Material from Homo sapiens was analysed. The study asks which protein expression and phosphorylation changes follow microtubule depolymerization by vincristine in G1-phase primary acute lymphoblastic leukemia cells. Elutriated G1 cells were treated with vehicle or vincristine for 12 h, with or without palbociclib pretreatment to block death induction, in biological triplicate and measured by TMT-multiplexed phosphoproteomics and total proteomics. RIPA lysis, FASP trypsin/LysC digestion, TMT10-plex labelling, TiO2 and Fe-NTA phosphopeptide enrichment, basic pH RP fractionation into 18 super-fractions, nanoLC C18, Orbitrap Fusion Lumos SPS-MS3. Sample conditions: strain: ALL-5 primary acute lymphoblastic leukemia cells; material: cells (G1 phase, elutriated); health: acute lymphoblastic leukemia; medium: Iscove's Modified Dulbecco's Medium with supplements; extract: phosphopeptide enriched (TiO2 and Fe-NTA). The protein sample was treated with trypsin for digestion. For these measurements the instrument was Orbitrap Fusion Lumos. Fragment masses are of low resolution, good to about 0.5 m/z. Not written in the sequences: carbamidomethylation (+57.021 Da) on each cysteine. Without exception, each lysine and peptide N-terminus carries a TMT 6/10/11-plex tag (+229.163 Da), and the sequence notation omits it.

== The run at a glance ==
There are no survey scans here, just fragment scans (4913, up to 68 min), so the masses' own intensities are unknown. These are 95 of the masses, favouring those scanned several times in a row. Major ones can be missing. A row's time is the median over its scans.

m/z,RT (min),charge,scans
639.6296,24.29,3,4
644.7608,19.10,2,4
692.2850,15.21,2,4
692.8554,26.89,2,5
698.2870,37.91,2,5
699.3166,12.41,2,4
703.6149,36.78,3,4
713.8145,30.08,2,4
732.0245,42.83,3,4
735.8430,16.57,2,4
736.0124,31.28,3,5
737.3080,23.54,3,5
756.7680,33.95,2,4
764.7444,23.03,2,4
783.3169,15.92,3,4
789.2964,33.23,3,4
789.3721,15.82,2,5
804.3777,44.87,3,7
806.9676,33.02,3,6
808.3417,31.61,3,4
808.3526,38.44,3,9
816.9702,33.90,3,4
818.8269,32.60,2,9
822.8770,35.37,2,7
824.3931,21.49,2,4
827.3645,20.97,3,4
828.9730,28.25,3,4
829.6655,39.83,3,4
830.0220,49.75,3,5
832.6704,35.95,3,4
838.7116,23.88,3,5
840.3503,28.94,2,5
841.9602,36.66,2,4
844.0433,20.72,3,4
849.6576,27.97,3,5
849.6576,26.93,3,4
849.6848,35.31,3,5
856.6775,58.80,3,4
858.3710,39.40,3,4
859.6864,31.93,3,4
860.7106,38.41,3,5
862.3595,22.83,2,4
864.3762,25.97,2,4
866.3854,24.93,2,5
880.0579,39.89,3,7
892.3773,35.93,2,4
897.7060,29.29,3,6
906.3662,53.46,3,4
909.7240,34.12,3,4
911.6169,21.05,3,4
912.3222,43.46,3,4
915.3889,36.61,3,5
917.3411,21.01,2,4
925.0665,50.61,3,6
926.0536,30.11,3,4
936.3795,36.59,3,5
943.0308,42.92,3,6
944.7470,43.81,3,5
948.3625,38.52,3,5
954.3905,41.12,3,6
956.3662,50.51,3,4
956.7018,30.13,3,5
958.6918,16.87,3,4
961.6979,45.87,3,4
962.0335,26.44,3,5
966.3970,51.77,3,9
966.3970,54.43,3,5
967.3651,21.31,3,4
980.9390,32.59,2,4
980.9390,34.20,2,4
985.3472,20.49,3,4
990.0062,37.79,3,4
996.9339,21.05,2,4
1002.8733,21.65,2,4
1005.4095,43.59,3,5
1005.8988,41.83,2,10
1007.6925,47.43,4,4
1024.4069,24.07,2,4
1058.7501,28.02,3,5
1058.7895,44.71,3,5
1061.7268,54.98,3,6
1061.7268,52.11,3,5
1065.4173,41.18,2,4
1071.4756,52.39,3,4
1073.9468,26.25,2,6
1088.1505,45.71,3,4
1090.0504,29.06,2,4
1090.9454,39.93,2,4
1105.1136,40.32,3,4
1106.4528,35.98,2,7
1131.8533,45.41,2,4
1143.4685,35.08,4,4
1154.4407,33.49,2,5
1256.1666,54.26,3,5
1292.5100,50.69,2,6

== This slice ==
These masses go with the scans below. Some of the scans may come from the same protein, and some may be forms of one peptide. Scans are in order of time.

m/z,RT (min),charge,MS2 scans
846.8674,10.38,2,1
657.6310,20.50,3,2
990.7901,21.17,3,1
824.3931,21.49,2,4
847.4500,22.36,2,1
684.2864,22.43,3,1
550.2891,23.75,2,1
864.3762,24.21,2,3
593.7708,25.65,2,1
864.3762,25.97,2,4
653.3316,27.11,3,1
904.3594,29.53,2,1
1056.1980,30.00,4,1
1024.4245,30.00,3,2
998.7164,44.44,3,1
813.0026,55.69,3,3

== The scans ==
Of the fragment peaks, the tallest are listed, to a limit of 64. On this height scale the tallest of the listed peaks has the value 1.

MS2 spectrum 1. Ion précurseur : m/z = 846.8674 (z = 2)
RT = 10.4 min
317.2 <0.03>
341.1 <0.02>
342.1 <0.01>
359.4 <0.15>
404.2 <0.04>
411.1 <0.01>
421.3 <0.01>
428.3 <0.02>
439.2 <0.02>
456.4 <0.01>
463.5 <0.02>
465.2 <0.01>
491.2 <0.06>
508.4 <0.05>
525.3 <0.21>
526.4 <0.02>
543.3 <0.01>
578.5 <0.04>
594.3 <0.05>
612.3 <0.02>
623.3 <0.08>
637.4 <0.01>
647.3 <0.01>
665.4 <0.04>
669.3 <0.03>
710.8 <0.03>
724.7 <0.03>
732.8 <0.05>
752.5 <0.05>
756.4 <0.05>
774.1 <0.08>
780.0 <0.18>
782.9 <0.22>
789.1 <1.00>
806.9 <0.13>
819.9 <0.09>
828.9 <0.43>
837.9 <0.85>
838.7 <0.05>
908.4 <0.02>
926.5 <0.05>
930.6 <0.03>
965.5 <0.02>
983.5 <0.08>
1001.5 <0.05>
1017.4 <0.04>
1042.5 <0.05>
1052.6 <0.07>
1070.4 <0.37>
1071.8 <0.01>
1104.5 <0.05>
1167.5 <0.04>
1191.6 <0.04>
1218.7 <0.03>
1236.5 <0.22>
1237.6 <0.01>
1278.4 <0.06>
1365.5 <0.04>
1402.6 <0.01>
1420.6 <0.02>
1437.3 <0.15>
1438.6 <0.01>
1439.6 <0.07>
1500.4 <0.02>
Possible peptides:
- SSSSSSSSGSPS[+79.9663]PSR 0.55
- SSSSSSSSGSPSPS[+79.9663]R 0.40
Protein: RNA-binding protein with serine-rich domain 1 (RNPS1, Q15287)
Assignments (best match): 837.9: prec-18^2, 1070.4: b10, 1236.5: b12-98, 525.3: y5-98, 359.4: y3, 983.5: b9, 623.3: y5, 1052.6: b10-18, 491.2: b3, 1278.4: y14-98, 752.5: b6, 1042.5: a10, 508.4: y4-18, 926.5: b8, 756.4: y8-98, 1104.5: y12-98, 1191.6: y13-98, 665.4: b5, 578.5: b4, 1167.5: b11, 1017.4: y11-98, 404.2: b2, 669.3: y7-98, 317.2: b1, 930.6: y10-98, 428.3: y4-98, 965.5: b9-18, 1420.6: b14-98, 612.3: y6-98, 1237.6: b12-98 M+1, 647.3: b5-18

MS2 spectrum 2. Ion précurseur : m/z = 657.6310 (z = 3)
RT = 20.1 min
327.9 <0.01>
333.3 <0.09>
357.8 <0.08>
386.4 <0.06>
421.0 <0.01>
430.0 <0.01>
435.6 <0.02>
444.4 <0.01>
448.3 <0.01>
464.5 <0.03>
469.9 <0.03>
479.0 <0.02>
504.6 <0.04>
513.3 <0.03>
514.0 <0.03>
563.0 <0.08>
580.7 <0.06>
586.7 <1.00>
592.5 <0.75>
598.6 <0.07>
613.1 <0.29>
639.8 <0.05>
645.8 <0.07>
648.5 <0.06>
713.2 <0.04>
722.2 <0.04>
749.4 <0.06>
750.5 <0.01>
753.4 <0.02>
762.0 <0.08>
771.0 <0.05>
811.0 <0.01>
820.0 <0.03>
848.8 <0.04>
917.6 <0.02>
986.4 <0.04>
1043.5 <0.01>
Possible peptides:
- S[+79.9663]RTASGSS[+79.9663]VTSLDGTR 0.30
- SRTAS[+79.9663]GSS[+79.9663]VTSLDGTR 0.20
- S[+79.9663]RTASGS[+79.9663]SVTSLDGTR 0.15
- SRTAS[+79.9663]GS[+79.9663]SVTSLDGTR 0.10
Protein: Protein NDRG1 (NDRG1, Q92597), if the peptide is right
Assignments (best match): 613.1: b10-98^2, 333.3: y3, 762.0: b12^2, 357.8: b5-98^2, 386.4: b6-98^2, 749.4: y7, 648.5: y6, 580.7: y11^2, 771.0: b13-98^2, 820.0: b13^2, 513.3: b8-98^2, 435.6: b6^2, 917.6: y9-98, 750.5: y7 M+1

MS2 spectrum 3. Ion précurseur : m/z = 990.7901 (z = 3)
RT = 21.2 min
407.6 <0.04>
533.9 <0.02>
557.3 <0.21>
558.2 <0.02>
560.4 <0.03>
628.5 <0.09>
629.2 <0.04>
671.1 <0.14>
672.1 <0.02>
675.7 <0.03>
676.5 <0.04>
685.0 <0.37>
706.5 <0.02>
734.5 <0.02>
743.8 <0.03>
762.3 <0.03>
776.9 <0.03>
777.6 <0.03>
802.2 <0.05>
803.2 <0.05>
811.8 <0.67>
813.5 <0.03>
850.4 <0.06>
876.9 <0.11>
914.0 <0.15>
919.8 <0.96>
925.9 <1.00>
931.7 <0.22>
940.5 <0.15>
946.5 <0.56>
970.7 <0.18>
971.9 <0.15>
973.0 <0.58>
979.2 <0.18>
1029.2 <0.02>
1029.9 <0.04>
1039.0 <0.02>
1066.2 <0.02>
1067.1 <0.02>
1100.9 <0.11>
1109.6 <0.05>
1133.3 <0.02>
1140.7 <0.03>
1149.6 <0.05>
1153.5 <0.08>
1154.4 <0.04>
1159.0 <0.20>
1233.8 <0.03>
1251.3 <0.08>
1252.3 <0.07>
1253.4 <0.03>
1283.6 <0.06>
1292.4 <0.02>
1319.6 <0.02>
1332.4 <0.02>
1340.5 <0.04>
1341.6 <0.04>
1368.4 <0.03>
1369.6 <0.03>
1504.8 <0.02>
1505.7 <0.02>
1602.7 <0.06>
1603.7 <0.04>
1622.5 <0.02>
Possible peptides:
- ATASPRPSSGNIPSS[+79.9663]PTASGGGS[+79.9663]PTSPR 0.70
- ATASPRPSSGNIPSS[+79.9663]PTAS[+79.9663]GGGSPTSPR 0.05
- ATASPRPSSGNIPSS[+79.9663]PTASGGGSPTS[+79.9663]PR 0.05
Protein: Bridging integrator 2 (BIN2, Q9UBW5), if the peptide is right
Assignments (best match): 811.8: b15-98^2, 946.5: b18-98^2, 685.0: b12^2, 557.3: y5, 1159.0: b23-98^2, 628.5: b11^2, 1251.3: y13, 1153.5: y13-98, 1252.3: y13 M+1, 1602.7: y16, 1603.7: y16 M+1, 560.4: b4, 813.5: b6, 776.9: b14^2, 1067.1: b20^2, 1504.8: y16-98, 558.2: y5 M+1

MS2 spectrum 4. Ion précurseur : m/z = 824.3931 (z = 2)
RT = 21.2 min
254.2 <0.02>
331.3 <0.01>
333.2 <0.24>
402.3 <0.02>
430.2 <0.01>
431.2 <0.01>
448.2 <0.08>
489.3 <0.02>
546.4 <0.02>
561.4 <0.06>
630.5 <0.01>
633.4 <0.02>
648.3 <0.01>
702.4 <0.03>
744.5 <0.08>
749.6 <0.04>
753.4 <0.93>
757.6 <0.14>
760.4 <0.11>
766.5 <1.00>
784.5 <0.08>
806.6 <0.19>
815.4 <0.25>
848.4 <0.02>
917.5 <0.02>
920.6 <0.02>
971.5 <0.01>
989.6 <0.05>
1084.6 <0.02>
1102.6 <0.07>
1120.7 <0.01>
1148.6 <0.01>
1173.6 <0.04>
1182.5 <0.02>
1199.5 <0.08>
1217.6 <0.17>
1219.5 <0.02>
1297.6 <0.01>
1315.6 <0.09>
Possible peptides:
- TASGSS[+79.9663]VTSLDGTR 0.90
Protein: Protein NDRG1 (NDRG1, Q92597)
Assignments: 815.4: prec-18^2, 333.2: y3, 1217.6: b11-98, 1315.6: b11, 448.2: y4, 561.4: y5, 989.6: b9-98, 749.6: y7, 702.4: b6-98, 402.3: b2, 633.4: b5, 1084.6: y10-18, 489.3: b3, 1182.5: b10-18, 917.5: y9-98, 331.3: b1, 1297.6: b11-18, 1148.6: y12-98

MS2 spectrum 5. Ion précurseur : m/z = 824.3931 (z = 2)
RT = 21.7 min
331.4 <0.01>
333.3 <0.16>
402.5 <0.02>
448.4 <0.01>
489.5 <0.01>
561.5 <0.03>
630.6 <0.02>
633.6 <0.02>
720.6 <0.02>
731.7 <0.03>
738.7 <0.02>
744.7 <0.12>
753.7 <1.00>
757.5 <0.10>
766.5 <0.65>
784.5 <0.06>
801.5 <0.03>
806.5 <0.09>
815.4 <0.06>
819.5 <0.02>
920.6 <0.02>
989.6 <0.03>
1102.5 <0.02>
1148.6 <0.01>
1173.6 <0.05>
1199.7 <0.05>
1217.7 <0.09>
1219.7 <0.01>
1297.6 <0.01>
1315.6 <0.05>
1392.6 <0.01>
The same precursor as scan 4. A modification may sit on another residue here, which would move the fragments between the two sites. Shared peaks include scan 4's b1, b2, b3, b5, b11, y3, y4 and y5.
Possible peptides:
- TASGSSVTS[+79.9663]LDGTR 0.95
Protein: Protein NDRG1 (NDRG1, Q92597)
Assignments: 333.3: y3, 1217.7: b11-98, 815.4: prec-18^2, 1315.6: b11, 561.5: y5, 989.6: b9-98, 801.5: b7-18, 731.7: y7-98, 819.5: b7, 720.6: b6, 920.6: b8, 633.6: b5, 630.6: y6-98, 402.5: b2, 489.5: b3, 331.4: b1, 1219.7: y13-98, 1148.6: y12-98, 448.4: y4

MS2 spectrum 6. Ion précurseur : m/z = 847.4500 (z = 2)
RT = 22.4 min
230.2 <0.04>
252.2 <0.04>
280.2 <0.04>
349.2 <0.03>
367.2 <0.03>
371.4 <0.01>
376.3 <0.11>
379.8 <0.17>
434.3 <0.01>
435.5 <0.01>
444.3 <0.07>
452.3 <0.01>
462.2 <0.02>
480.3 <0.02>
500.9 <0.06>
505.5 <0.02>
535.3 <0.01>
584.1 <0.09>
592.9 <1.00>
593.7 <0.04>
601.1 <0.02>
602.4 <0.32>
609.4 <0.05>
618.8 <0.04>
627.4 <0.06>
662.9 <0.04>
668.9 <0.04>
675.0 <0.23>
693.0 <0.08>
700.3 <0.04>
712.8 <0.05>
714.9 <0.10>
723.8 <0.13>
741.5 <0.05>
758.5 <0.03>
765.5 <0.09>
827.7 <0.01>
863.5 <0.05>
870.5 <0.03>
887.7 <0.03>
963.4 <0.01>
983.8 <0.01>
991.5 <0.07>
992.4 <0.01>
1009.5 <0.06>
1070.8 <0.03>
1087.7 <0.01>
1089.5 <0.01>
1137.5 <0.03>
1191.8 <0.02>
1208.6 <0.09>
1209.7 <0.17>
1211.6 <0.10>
Possible peptides: no peptide assigned

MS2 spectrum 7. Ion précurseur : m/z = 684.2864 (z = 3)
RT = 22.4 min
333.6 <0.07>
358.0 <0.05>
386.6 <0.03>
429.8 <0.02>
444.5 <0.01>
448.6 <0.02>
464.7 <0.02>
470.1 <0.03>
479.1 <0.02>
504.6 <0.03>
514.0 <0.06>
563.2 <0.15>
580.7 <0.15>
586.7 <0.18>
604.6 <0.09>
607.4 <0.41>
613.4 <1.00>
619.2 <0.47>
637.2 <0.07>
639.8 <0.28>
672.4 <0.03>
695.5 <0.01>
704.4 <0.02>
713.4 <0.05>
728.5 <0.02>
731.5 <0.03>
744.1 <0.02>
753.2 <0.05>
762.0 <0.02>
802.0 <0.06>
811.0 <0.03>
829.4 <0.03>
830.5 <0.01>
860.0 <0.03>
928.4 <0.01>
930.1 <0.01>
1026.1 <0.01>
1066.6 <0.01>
Possible peptides:
- S[+79.9663]RTASGSS[+79.9663]VTS[+79.9663]LDGTR 0.20
- SRTAS[+79.9663]GSS[+79.9663]VTS[+79.9663]LDGTR 0.20
- SRT[+79.9663]ASGSS[+79.9663]VTS[+79.9663]LDGTR 0.10
- S[+79.9663]RTASGSS[+79.9663]VT[+79.9663]SLDGTR 0.05
Protein: Protein NDRG1 (NDRG1, Q92597), if the peptide is right
Assignments (best match): 613.4: b10-98^2, 563.2: b9-98^2, 333.6: y3, 358.0: b5-98^2, 811.0: b13-98^2, 386.6: b6-98^2, 860.0: b13^2, 731.5: y7-98, 479.1: b7^2, 448.6: y4

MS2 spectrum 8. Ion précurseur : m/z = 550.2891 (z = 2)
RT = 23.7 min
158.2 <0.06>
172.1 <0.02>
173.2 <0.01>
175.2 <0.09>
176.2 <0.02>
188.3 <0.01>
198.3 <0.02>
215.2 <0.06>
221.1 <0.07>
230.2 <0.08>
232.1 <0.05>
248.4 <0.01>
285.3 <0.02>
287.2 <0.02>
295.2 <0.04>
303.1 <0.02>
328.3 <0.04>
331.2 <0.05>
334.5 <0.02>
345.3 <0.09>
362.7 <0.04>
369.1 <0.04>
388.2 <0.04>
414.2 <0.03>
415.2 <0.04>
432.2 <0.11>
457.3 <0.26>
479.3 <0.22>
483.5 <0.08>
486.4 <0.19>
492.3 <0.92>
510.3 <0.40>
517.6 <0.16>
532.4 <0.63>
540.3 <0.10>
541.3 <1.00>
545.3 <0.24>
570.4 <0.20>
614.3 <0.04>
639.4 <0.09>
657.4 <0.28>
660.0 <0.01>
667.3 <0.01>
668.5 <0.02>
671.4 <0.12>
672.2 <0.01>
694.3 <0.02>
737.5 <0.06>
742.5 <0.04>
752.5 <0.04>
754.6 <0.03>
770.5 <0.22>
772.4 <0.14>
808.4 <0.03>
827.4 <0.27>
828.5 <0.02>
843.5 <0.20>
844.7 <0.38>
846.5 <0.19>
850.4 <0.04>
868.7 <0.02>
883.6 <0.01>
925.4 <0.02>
Possible peptides:
- TGS[+79.9663]ISLGR 0.99
Protein: StAR-related lipid transfer protein 13 (STARD13, Q9Y3M8)
Assignments: 541.3: prec-18^2, 657.4: b5-98, 827.4: b7-98, 457.3: b3-98, 545.3: y5, 770.5: b6-98, 570.4: b4-98, 671.4: y7-98, 432.2: y4, 175.2: y1, 345.3: y3, 215.2: y2-17, 158.2: y1-17, 737.5: b5-18, 232.1: y2, 331.2: b1, 752.5: y7-17, 614.3: y6-98, 850.4: b6-18, 388.2: b2, 328.3: y3-17, 415.2: y4-17, 414.2: y4-18, 303.1: a1, 925.4: b7, 828.5: b7-98 M+1, 672.2: y7-98 M+1

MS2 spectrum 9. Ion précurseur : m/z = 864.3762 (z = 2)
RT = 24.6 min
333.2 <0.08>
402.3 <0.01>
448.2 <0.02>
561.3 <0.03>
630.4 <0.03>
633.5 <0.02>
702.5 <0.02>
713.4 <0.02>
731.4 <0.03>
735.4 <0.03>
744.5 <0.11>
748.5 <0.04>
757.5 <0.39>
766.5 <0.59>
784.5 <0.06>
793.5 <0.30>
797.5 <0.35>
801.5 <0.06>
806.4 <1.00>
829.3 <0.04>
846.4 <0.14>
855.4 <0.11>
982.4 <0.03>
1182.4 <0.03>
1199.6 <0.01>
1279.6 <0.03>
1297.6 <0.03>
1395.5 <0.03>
Possible peptides:
- TASGSS[+79.9663]VTS[+79.9663]LDGTR 0.20
- TAS[+79.9663]GSSVTS[+79.9663]LDGTR 0.15
- TASGS[+79.9663]SVTS[+79.9663]LDGTR 0.15
- TASGSS[+79.9663]VT[+79.9663]SLDGTR 0.10
Protein: Protein NDRG1 (NDRG1, Q92597), if the peptide is right
Assignments (best match): 855.4: prec-18^2, 333.2: y3, 801.5: b7-98, 829.3: y7, 1395.5: b11, 1182.4: y10, 561.3: y5, 731.4: y7-98, 630.4: y6-98, 982.4: b8-18, 1297.6: b11-98, 702.5: b6-98, 633.5: b5, 448.2: y4, 402.3: b2

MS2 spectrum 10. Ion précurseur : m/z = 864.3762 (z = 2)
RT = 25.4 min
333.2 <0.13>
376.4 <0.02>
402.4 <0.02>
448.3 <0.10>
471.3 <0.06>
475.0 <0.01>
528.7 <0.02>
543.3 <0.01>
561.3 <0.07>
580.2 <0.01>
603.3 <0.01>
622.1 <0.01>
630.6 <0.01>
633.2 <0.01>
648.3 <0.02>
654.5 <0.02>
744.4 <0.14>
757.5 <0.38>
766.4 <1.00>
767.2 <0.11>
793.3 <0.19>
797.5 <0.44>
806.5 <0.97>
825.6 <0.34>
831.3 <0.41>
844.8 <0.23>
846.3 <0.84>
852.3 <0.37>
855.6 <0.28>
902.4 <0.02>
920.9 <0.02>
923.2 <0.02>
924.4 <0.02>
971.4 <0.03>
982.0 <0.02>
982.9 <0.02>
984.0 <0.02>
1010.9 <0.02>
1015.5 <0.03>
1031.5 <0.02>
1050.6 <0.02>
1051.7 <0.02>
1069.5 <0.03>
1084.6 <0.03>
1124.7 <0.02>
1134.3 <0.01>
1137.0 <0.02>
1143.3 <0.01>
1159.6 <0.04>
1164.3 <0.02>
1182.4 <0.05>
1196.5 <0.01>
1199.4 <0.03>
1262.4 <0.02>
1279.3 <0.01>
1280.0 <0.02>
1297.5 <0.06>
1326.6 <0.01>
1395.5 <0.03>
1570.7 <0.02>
Possible peptides:
- TAS[+79.9663]GSSVTS[+79.9663]LDGTR 0.25
- TAS[+79.9663]GSS[+79.9663]VTSLDGTR 0.15
- TAS[+79.9663]GS[+79.9663]SVTSLDGTR 0.10
- TAS[+79.9663]GSSVT[+79.9663]SLDGTR 0.10
Protein: Protein NDRG1 (NDRG1, Q92597), if the peptide is right
Assignments (best match): 855.6: prec-18^2, 333.2: y3, 448.3: y4, 561.3: y5, 1297.5: b11-98, 471.3: b3-98, 1159.6: y11, 1395.5: b11, 1015.5: y9, 1069.5: b9-98, 902.4: b8-98

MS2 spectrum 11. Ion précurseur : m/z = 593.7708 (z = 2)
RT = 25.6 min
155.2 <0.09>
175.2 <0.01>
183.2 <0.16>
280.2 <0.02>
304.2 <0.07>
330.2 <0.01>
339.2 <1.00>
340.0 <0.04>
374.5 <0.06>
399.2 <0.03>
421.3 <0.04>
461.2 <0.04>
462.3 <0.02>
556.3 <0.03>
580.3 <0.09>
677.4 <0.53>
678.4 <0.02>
Possible peptides: not identified

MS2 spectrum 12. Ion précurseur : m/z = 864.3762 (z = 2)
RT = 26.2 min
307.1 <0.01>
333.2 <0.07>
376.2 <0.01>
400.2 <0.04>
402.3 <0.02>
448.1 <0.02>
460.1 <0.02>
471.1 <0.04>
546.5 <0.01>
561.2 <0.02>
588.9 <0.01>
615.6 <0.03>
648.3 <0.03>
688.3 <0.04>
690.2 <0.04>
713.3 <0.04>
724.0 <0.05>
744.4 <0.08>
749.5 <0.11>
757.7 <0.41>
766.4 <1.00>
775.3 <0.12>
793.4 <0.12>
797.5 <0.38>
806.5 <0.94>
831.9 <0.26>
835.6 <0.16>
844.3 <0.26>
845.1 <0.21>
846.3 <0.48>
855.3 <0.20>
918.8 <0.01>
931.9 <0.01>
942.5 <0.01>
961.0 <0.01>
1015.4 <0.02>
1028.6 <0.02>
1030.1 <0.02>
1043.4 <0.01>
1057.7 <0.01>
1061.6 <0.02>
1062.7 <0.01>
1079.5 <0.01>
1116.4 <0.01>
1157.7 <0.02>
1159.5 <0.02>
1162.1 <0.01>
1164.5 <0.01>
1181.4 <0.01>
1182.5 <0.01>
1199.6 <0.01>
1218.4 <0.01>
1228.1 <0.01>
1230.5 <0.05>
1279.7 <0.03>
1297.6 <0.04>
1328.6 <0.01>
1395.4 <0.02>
Relative to scan 4, the neutral mass is about 79.97 Da heavier. Shared peaks include that scan's b2, y3, y4 and y7. Shifted by that mass: scan 4's b5 to 713.3, b11 to 1395.4.
Possible peptides:
- TAS[+79.9663]GSS[+79.9663]VTSLDGTR 0.75
- TASGS[+79.9663]S[+79.9663]VTSLDGTR 0.05
Protein: Protein NDRG1 (NDRG1, Q92597), if the peptide is right
Assignments (best match): 855.3: prec-18^2, 749.5: y7, 333.2: y3, 690.2: y13-18^2, 713.3: b5, 471.1: b3-98, 1297.6: b11-98, 615.6: b5-98, 648.3: y6, 1015.4: y9, 402.3: b2, 1395.4: b11, 1159.5: y11, 448.1: y4, 1061.6: y11-98, 1182.5: b10-98, 1062.7: y11-98 M+1

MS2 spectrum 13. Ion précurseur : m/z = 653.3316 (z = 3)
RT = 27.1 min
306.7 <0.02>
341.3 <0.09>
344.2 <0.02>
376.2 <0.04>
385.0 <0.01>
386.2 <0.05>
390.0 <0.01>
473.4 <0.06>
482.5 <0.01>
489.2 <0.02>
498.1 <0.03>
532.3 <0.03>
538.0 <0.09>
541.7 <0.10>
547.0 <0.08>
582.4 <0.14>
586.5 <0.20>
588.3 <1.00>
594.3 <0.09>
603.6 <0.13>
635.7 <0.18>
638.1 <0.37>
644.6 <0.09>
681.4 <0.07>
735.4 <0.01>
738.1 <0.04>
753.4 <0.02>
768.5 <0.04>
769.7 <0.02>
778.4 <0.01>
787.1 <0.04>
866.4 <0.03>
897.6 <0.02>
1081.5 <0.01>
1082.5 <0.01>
Possible peptides:
- RPES[+79.9663]PSEIS[+79.9663]PIK 0.99
Protein: Wings apart-like protein homolog (WAPL, Q7Z5K2)
Assignments: 638.1: b9-98^2, 586.5: y3, 603.6: b8^2, 541.7: y7^2, 341.3: b4-98^2, 594.3: b3-18 or b8-18^2, 538.0: b7-18^2, 547.0: b7^2, 681.4: b4-98, 386.2: b1, 768.5: y5-98, 787.1: y11^2, 376.2: y1, 866.4: y5, 306.7: b3^2, 753.4: y4, 897.6: y6-98, 778.4: b5-98, 1082.5: y7

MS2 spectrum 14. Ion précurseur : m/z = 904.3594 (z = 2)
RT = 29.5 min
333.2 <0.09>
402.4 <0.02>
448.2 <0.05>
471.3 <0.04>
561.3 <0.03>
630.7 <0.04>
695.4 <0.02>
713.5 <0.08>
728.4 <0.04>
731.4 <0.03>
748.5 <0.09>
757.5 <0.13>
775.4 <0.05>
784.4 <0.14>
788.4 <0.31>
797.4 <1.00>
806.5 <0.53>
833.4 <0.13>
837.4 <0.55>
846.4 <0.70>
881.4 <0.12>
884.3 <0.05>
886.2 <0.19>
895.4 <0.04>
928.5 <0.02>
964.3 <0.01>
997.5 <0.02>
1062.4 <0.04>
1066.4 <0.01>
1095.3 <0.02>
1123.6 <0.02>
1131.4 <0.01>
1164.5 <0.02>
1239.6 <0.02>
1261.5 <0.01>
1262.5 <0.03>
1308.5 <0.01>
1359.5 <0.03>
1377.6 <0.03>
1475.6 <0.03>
Against scan 4, the neutral mass is about 159.93 Da heavier. The peaks in common include scan 4's b2, y3, y4 and y5. Moved by the same mass: scan 4's b11 to 1475.6.
Possible peptides:
- TAS[+79.9663]GSS[+79.9663]VTS[+79.9663]LDGTR 0.55
- TAS[+79.9663]GSS[+79.9663]VT[+79.9663]SLDGTR 0.15
- TASGS[+79.9663]S[+79.9663]VTS[+79.9663]LDGTR 0.05
- T[+79.9663]ASGSS[+79.9663]VTS[+79.9663]LDGTR 0.05
Protein: Protein NDRG1 (NDRG1, Q92597), if the peptide is right
Assignments (best match): 881.4: b7-98, 333.2: y3, 713.5: b5, 448.2: y4, 1062.4: b8-18, 728.4: y6, 471.3: b3-98, 895.4: prec-18^2, 1262.5: b10-98, 561.3: y5, 731.4: y7-98, 1377.6: b11-98, 1475.6: b11, 402.4: b2, 695.4: b5-18, 997.5: y9-98, 1164.5: y10-18, 928.5: y8, 1308.5: y12-98

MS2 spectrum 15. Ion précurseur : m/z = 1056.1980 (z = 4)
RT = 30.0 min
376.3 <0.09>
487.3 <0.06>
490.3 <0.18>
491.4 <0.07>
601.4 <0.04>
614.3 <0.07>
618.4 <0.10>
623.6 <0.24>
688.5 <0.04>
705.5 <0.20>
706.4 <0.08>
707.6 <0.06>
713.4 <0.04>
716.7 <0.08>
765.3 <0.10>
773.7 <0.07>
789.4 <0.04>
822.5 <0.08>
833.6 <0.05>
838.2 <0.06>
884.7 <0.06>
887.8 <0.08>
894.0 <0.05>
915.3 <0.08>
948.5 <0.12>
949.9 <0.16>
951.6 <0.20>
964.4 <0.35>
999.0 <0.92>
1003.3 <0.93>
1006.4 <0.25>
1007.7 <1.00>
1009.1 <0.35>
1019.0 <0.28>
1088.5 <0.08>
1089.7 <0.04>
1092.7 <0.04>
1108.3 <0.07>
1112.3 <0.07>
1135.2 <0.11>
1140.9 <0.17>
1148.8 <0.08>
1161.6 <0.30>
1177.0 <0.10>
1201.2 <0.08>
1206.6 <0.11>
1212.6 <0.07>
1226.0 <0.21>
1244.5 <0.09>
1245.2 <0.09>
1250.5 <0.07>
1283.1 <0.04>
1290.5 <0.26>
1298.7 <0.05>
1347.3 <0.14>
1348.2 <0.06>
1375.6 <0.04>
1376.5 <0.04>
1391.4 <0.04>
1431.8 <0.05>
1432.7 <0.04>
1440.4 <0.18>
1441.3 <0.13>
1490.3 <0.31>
Possible peptides:
- EQPEMEDANS[+79.9663]EKS[+79.9663]INEENGEVS[+79.9663]EDQSQNK 0.80
Protein: Serine/threonine-protein kinase PRP4 homolog (PRP4K, Q13523), if the peptide is right
Assignments: 964.4: b12^2, 1290.5: b17^2, 623.6: y9-98^2, 705.5: y4, 951.6: y14^2, 490.3: y2, 1440.4: b20^2, 1347.3: b18^2, 948.5: y6, 618.4: y3, 1177.0: b16-98^2, 765.3: y11^2, 376.3: y1, 1244.5: y8, 1148.8: y17^2, 915.3: b12-98^2, 1088.5: b7, 822.5: y12^2, 706.4: y4 M+1, 1112.3: b15-98^2, 491.4: y2 M+1, 487.3: b2, 838.2: y13-98^2, 833.6: y5, 1431.8: y11-98, 1375.6: b19^2, 601.4: y3-17, 713.4: b4, 1432.7: y11-98 M+1

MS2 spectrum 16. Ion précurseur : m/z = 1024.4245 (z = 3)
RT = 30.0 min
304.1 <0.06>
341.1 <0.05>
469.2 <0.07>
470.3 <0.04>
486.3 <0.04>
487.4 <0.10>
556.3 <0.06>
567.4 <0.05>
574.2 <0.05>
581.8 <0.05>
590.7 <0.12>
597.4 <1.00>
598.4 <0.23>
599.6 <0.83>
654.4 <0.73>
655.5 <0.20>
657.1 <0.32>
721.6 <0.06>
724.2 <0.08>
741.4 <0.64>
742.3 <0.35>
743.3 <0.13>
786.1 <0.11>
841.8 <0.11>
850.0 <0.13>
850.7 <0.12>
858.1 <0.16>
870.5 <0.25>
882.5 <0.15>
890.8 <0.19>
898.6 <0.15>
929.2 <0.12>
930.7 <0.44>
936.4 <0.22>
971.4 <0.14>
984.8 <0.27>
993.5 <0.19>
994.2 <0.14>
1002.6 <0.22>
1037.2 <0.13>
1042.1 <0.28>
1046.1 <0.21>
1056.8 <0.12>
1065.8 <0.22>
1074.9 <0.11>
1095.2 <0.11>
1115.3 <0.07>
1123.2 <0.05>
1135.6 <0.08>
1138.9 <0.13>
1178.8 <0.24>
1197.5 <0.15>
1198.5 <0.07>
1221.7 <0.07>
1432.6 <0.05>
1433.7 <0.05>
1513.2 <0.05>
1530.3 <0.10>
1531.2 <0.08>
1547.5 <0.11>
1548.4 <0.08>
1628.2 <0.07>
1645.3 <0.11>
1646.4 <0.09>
Possible peptides: unidentified

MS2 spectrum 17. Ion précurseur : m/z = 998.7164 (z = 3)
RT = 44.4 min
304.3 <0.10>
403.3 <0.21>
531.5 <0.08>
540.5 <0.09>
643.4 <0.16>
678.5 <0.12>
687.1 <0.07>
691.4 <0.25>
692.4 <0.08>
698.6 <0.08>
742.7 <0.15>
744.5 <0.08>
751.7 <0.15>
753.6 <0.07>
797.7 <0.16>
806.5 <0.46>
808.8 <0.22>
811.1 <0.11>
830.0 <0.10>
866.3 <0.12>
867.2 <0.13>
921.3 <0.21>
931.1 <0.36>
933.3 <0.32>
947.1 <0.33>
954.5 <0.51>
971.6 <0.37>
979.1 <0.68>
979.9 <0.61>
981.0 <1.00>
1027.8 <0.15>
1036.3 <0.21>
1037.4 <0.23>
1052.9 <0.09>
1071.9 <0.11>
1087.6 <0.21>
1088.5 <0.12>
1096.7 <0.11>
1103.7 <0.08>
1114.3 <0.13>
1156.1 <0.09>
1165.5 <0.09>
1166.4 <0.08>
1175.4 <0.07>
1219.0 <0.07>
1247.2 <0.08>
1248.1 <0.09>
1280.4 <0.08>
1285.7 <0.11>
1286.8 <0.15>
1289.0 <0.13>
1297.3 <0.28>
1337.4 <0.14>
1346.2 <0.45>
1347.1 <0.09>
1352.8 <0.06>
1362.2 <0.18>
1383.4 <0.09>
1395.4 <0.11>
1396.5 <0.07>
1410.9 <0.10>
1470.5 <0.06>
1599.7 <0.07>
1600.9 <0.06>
Possible peptides:
- YFGFDDLS[+79.9663]ESEDDEDDDCQVER 0.90
- YFGFDDLSES[+79.9663]EDDEDDDCQVER 0.05
Protein: Wings apart-like protein homolog (WAPL, Q7Z5K2)
Assignments (best match): 954.5: y15^2, 806.5: y6 or y13^2, 1346.2: b20^2, 931.1: b14-98^2, 1297.3: b20-98^2, 691.4: y5, 1037.4: b15^2, 808.8: b12-98^2, 1087.6: b7, 403.3: y3, 921.3: y7, 1036.3: y8, 751.7: b11-98^2, 866.3: b13-98^2, 1088.5: b7 M+1, 1395.4: y11, 1285.7: b9-98, 1410.9: b21^2, 304.3: y2, 1165.5: y9, 540.5: b2, 531.5: y4, 698.6: y11^2, 1280.4: y10, 692.4: y5 M+1, 744.5: b4, 1103.7: b17-98^2, 1166.4: y9 M+1, 1219.0: y20-18^2, 687.1: b10-98^2, 1599.7: b11, 1396.5: y11 M+1, 1470.5: b10

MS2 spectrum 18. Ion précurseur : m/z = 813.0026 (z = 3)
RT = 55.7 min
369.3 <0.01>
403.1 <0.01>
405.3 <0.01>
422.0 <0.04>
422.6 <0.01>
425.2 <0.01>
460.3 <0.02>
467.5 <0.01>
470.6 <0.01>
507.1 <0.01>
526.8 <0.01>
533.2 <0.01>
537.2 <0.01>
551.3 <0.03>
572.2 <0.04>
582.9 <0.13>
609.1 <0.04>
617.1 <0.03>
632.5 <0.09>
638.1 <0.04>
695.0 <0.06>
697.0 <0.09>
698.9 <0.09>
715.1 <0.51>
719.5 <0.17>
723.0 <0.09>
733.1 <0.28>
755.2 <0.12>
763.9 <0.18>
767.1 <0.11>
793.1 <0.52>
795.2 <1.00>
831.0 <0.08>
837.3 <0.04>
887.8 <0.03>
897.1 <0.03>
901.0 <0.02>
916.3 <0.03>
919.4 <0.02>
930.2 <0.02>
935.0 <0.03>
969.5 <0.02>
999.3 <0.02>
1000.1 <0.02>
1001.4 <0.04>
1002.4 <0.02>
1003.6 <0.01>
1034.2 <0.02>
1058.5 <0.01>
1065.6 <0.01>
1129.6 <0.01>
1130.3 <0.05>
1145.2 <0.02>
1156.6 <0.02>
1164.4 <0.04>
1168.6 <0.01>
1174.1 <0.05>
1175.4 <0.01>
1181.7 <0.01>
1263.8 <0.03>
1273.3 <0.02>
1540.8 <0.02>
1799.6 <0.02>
Possible peptides:
- VGWFPANYVEEDYSEY[+79.9663]C 0.55
- VGWFPANYVEEDYS[+79.9663]EYC 0.35
Protein: Proto-oncogene vav (VAV1, P15498)
Assignments (best match): 719.5: b4, 582.9: b8^2, 632.5: b9^2, 697.0: b10^2, 1174.1: y8, 422.0: y2, 1164.4: b8, 572.2: b3, 638.1: y4, 1001.4: b7, 916.3: y6, 935.0: b14-18^2, 1263.8: b9, 1273.3: y9, 1002.4: b7 M+1, 1799.6: b13

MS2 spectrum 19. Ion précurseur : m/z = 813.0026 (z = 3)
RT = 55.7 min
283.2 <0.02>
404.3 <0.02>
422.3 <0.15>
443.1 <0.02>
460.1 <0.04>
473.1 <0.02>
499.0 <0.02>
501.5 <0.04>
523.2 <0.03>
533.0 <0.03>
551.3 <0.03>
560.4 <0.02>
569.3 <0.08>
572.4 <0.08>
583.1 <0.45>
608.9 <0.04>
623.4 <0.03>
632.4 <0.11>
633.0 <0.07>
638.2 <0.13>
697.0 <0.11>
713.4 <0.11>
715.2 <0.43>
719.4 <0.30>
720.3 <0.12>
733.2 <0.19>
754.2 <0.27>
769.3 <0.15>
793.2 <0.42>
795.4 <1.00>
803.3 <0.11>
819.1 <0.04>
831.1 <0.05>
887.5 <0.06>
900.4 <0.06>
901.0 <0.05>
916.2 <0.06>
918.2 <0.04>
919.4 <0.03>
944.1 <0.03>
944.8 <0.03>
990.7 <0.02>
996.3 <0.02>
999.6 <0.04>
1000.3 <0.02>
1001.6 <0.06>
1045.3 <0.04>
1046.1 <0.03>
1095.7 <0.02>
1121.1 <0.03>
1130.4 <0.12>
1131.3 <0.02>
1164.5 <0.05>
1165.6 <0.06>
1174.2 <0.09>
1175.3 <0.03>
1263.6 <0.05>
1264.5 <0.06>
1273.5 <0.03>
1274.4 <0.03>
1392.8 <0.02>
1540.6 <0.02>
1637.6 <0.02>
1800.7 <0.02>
Possible peptides:
- VGWFPANYVEEDYSEY[+79.9663]C 0.90
Protein: Proto-oncogene vav (VAV1, P15498)
Assignments: 583.1: b8^2, 719.4: b4, 422.3: y2, 638.2: y4, 720.3: b4 M+1, 1130.4: b16^2, 632.4: b9^2, 697.0: b10^2, 1174.2: y8, 572.4: b3, 900.4: b13^2, 916.2: y6, 1001.6: b7, 887.5: b6, 1164.5: b8, 1263.6: b9, 819.1: b12^2, 1045.3: y7, 999.6: b15-18^2, 1175.3: y8 M+1, 623.4: b9-18^2, 551.3: y3, 1046.1: y7 M+1, 1273.5: y9, 1274.4: y9 M+1, 944.1: b14^2, 1121.1: b16-18^2, 1392.8: b10

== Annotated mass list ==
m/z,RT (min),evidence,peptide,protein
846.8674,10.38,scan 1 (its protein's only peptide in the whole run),SSSSSSSSGSPS[+79.9663]PSR (site uncertain),RNPS1 (rests on one peptide)
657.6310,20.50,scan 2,S[+79.9663]RTASGSS[+79.9663]VTSLDGTR (only a guess),"NDRG1, if the peptide is right"
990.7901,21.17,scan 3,ATASPRPSSGNIPSS[+79.9663]PTASGGGS[+79.9663]PTSPR (uncertain),"BIN2, if the peptide is right"
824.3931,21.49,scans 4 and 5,TASGSSVTS[+79.9663]LDGTR,NDRG1
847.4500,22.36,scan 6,unlabelled,-
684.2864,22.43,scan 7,S[+79.9663]RTASGSS[+79.9663]VTS[+79.9663]LDGTR (only a guess),"NDRG1, if the peptide is right"
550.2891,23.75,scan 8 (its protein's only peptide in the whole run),TGS[+79.9663]ISLGR,STARD13 (rests on one peptide)
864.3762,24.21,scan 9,TASGSS[+79.9663]VTS[+79.9663]LDGTR (only a guess),"NDRG1, if the peptide is right"
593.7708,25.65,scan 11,unlabelled,-
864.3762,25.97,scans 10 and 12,TAS[+79.9663]GSS[+79.9663]VTSLDGTR (uncertain),"NDRG1, if the peptide is right"
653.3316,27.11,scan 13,RPES[+79.9663]PSEIS[+79.9663]PIK,WAPL
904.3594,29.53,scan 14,TAS[+79.9663]GSS[+79.9663]VTS[+79.9663]LDGTR (uncertain),"NDRG1, if the peptide is right"
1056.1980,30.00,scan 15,EQPEMEDANS[+79.9663]EKS[+79.9663]INEENGEVS[+79.9663]EDQSQNK (uncertain),"PRP4K, if the peptide is right"
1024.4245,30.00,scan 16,unlabelled,-
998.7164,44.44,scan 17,YFGFDDLS[+79.9663]ESEDDEDDDCQVER (site uncertain),WAPL
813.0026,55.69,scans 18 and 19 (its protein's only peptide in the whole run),VGWFPANYVEEDYSEY[+79.9663]C,VAV1 (rests on one peptide)

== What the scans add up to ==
- Scans 13 and 17: 2 peptides of Wings apart-like protein homolog (WAPL, Q7Z5K2). These scans cover residues 218-229 and 452-473 of its 1190 residues.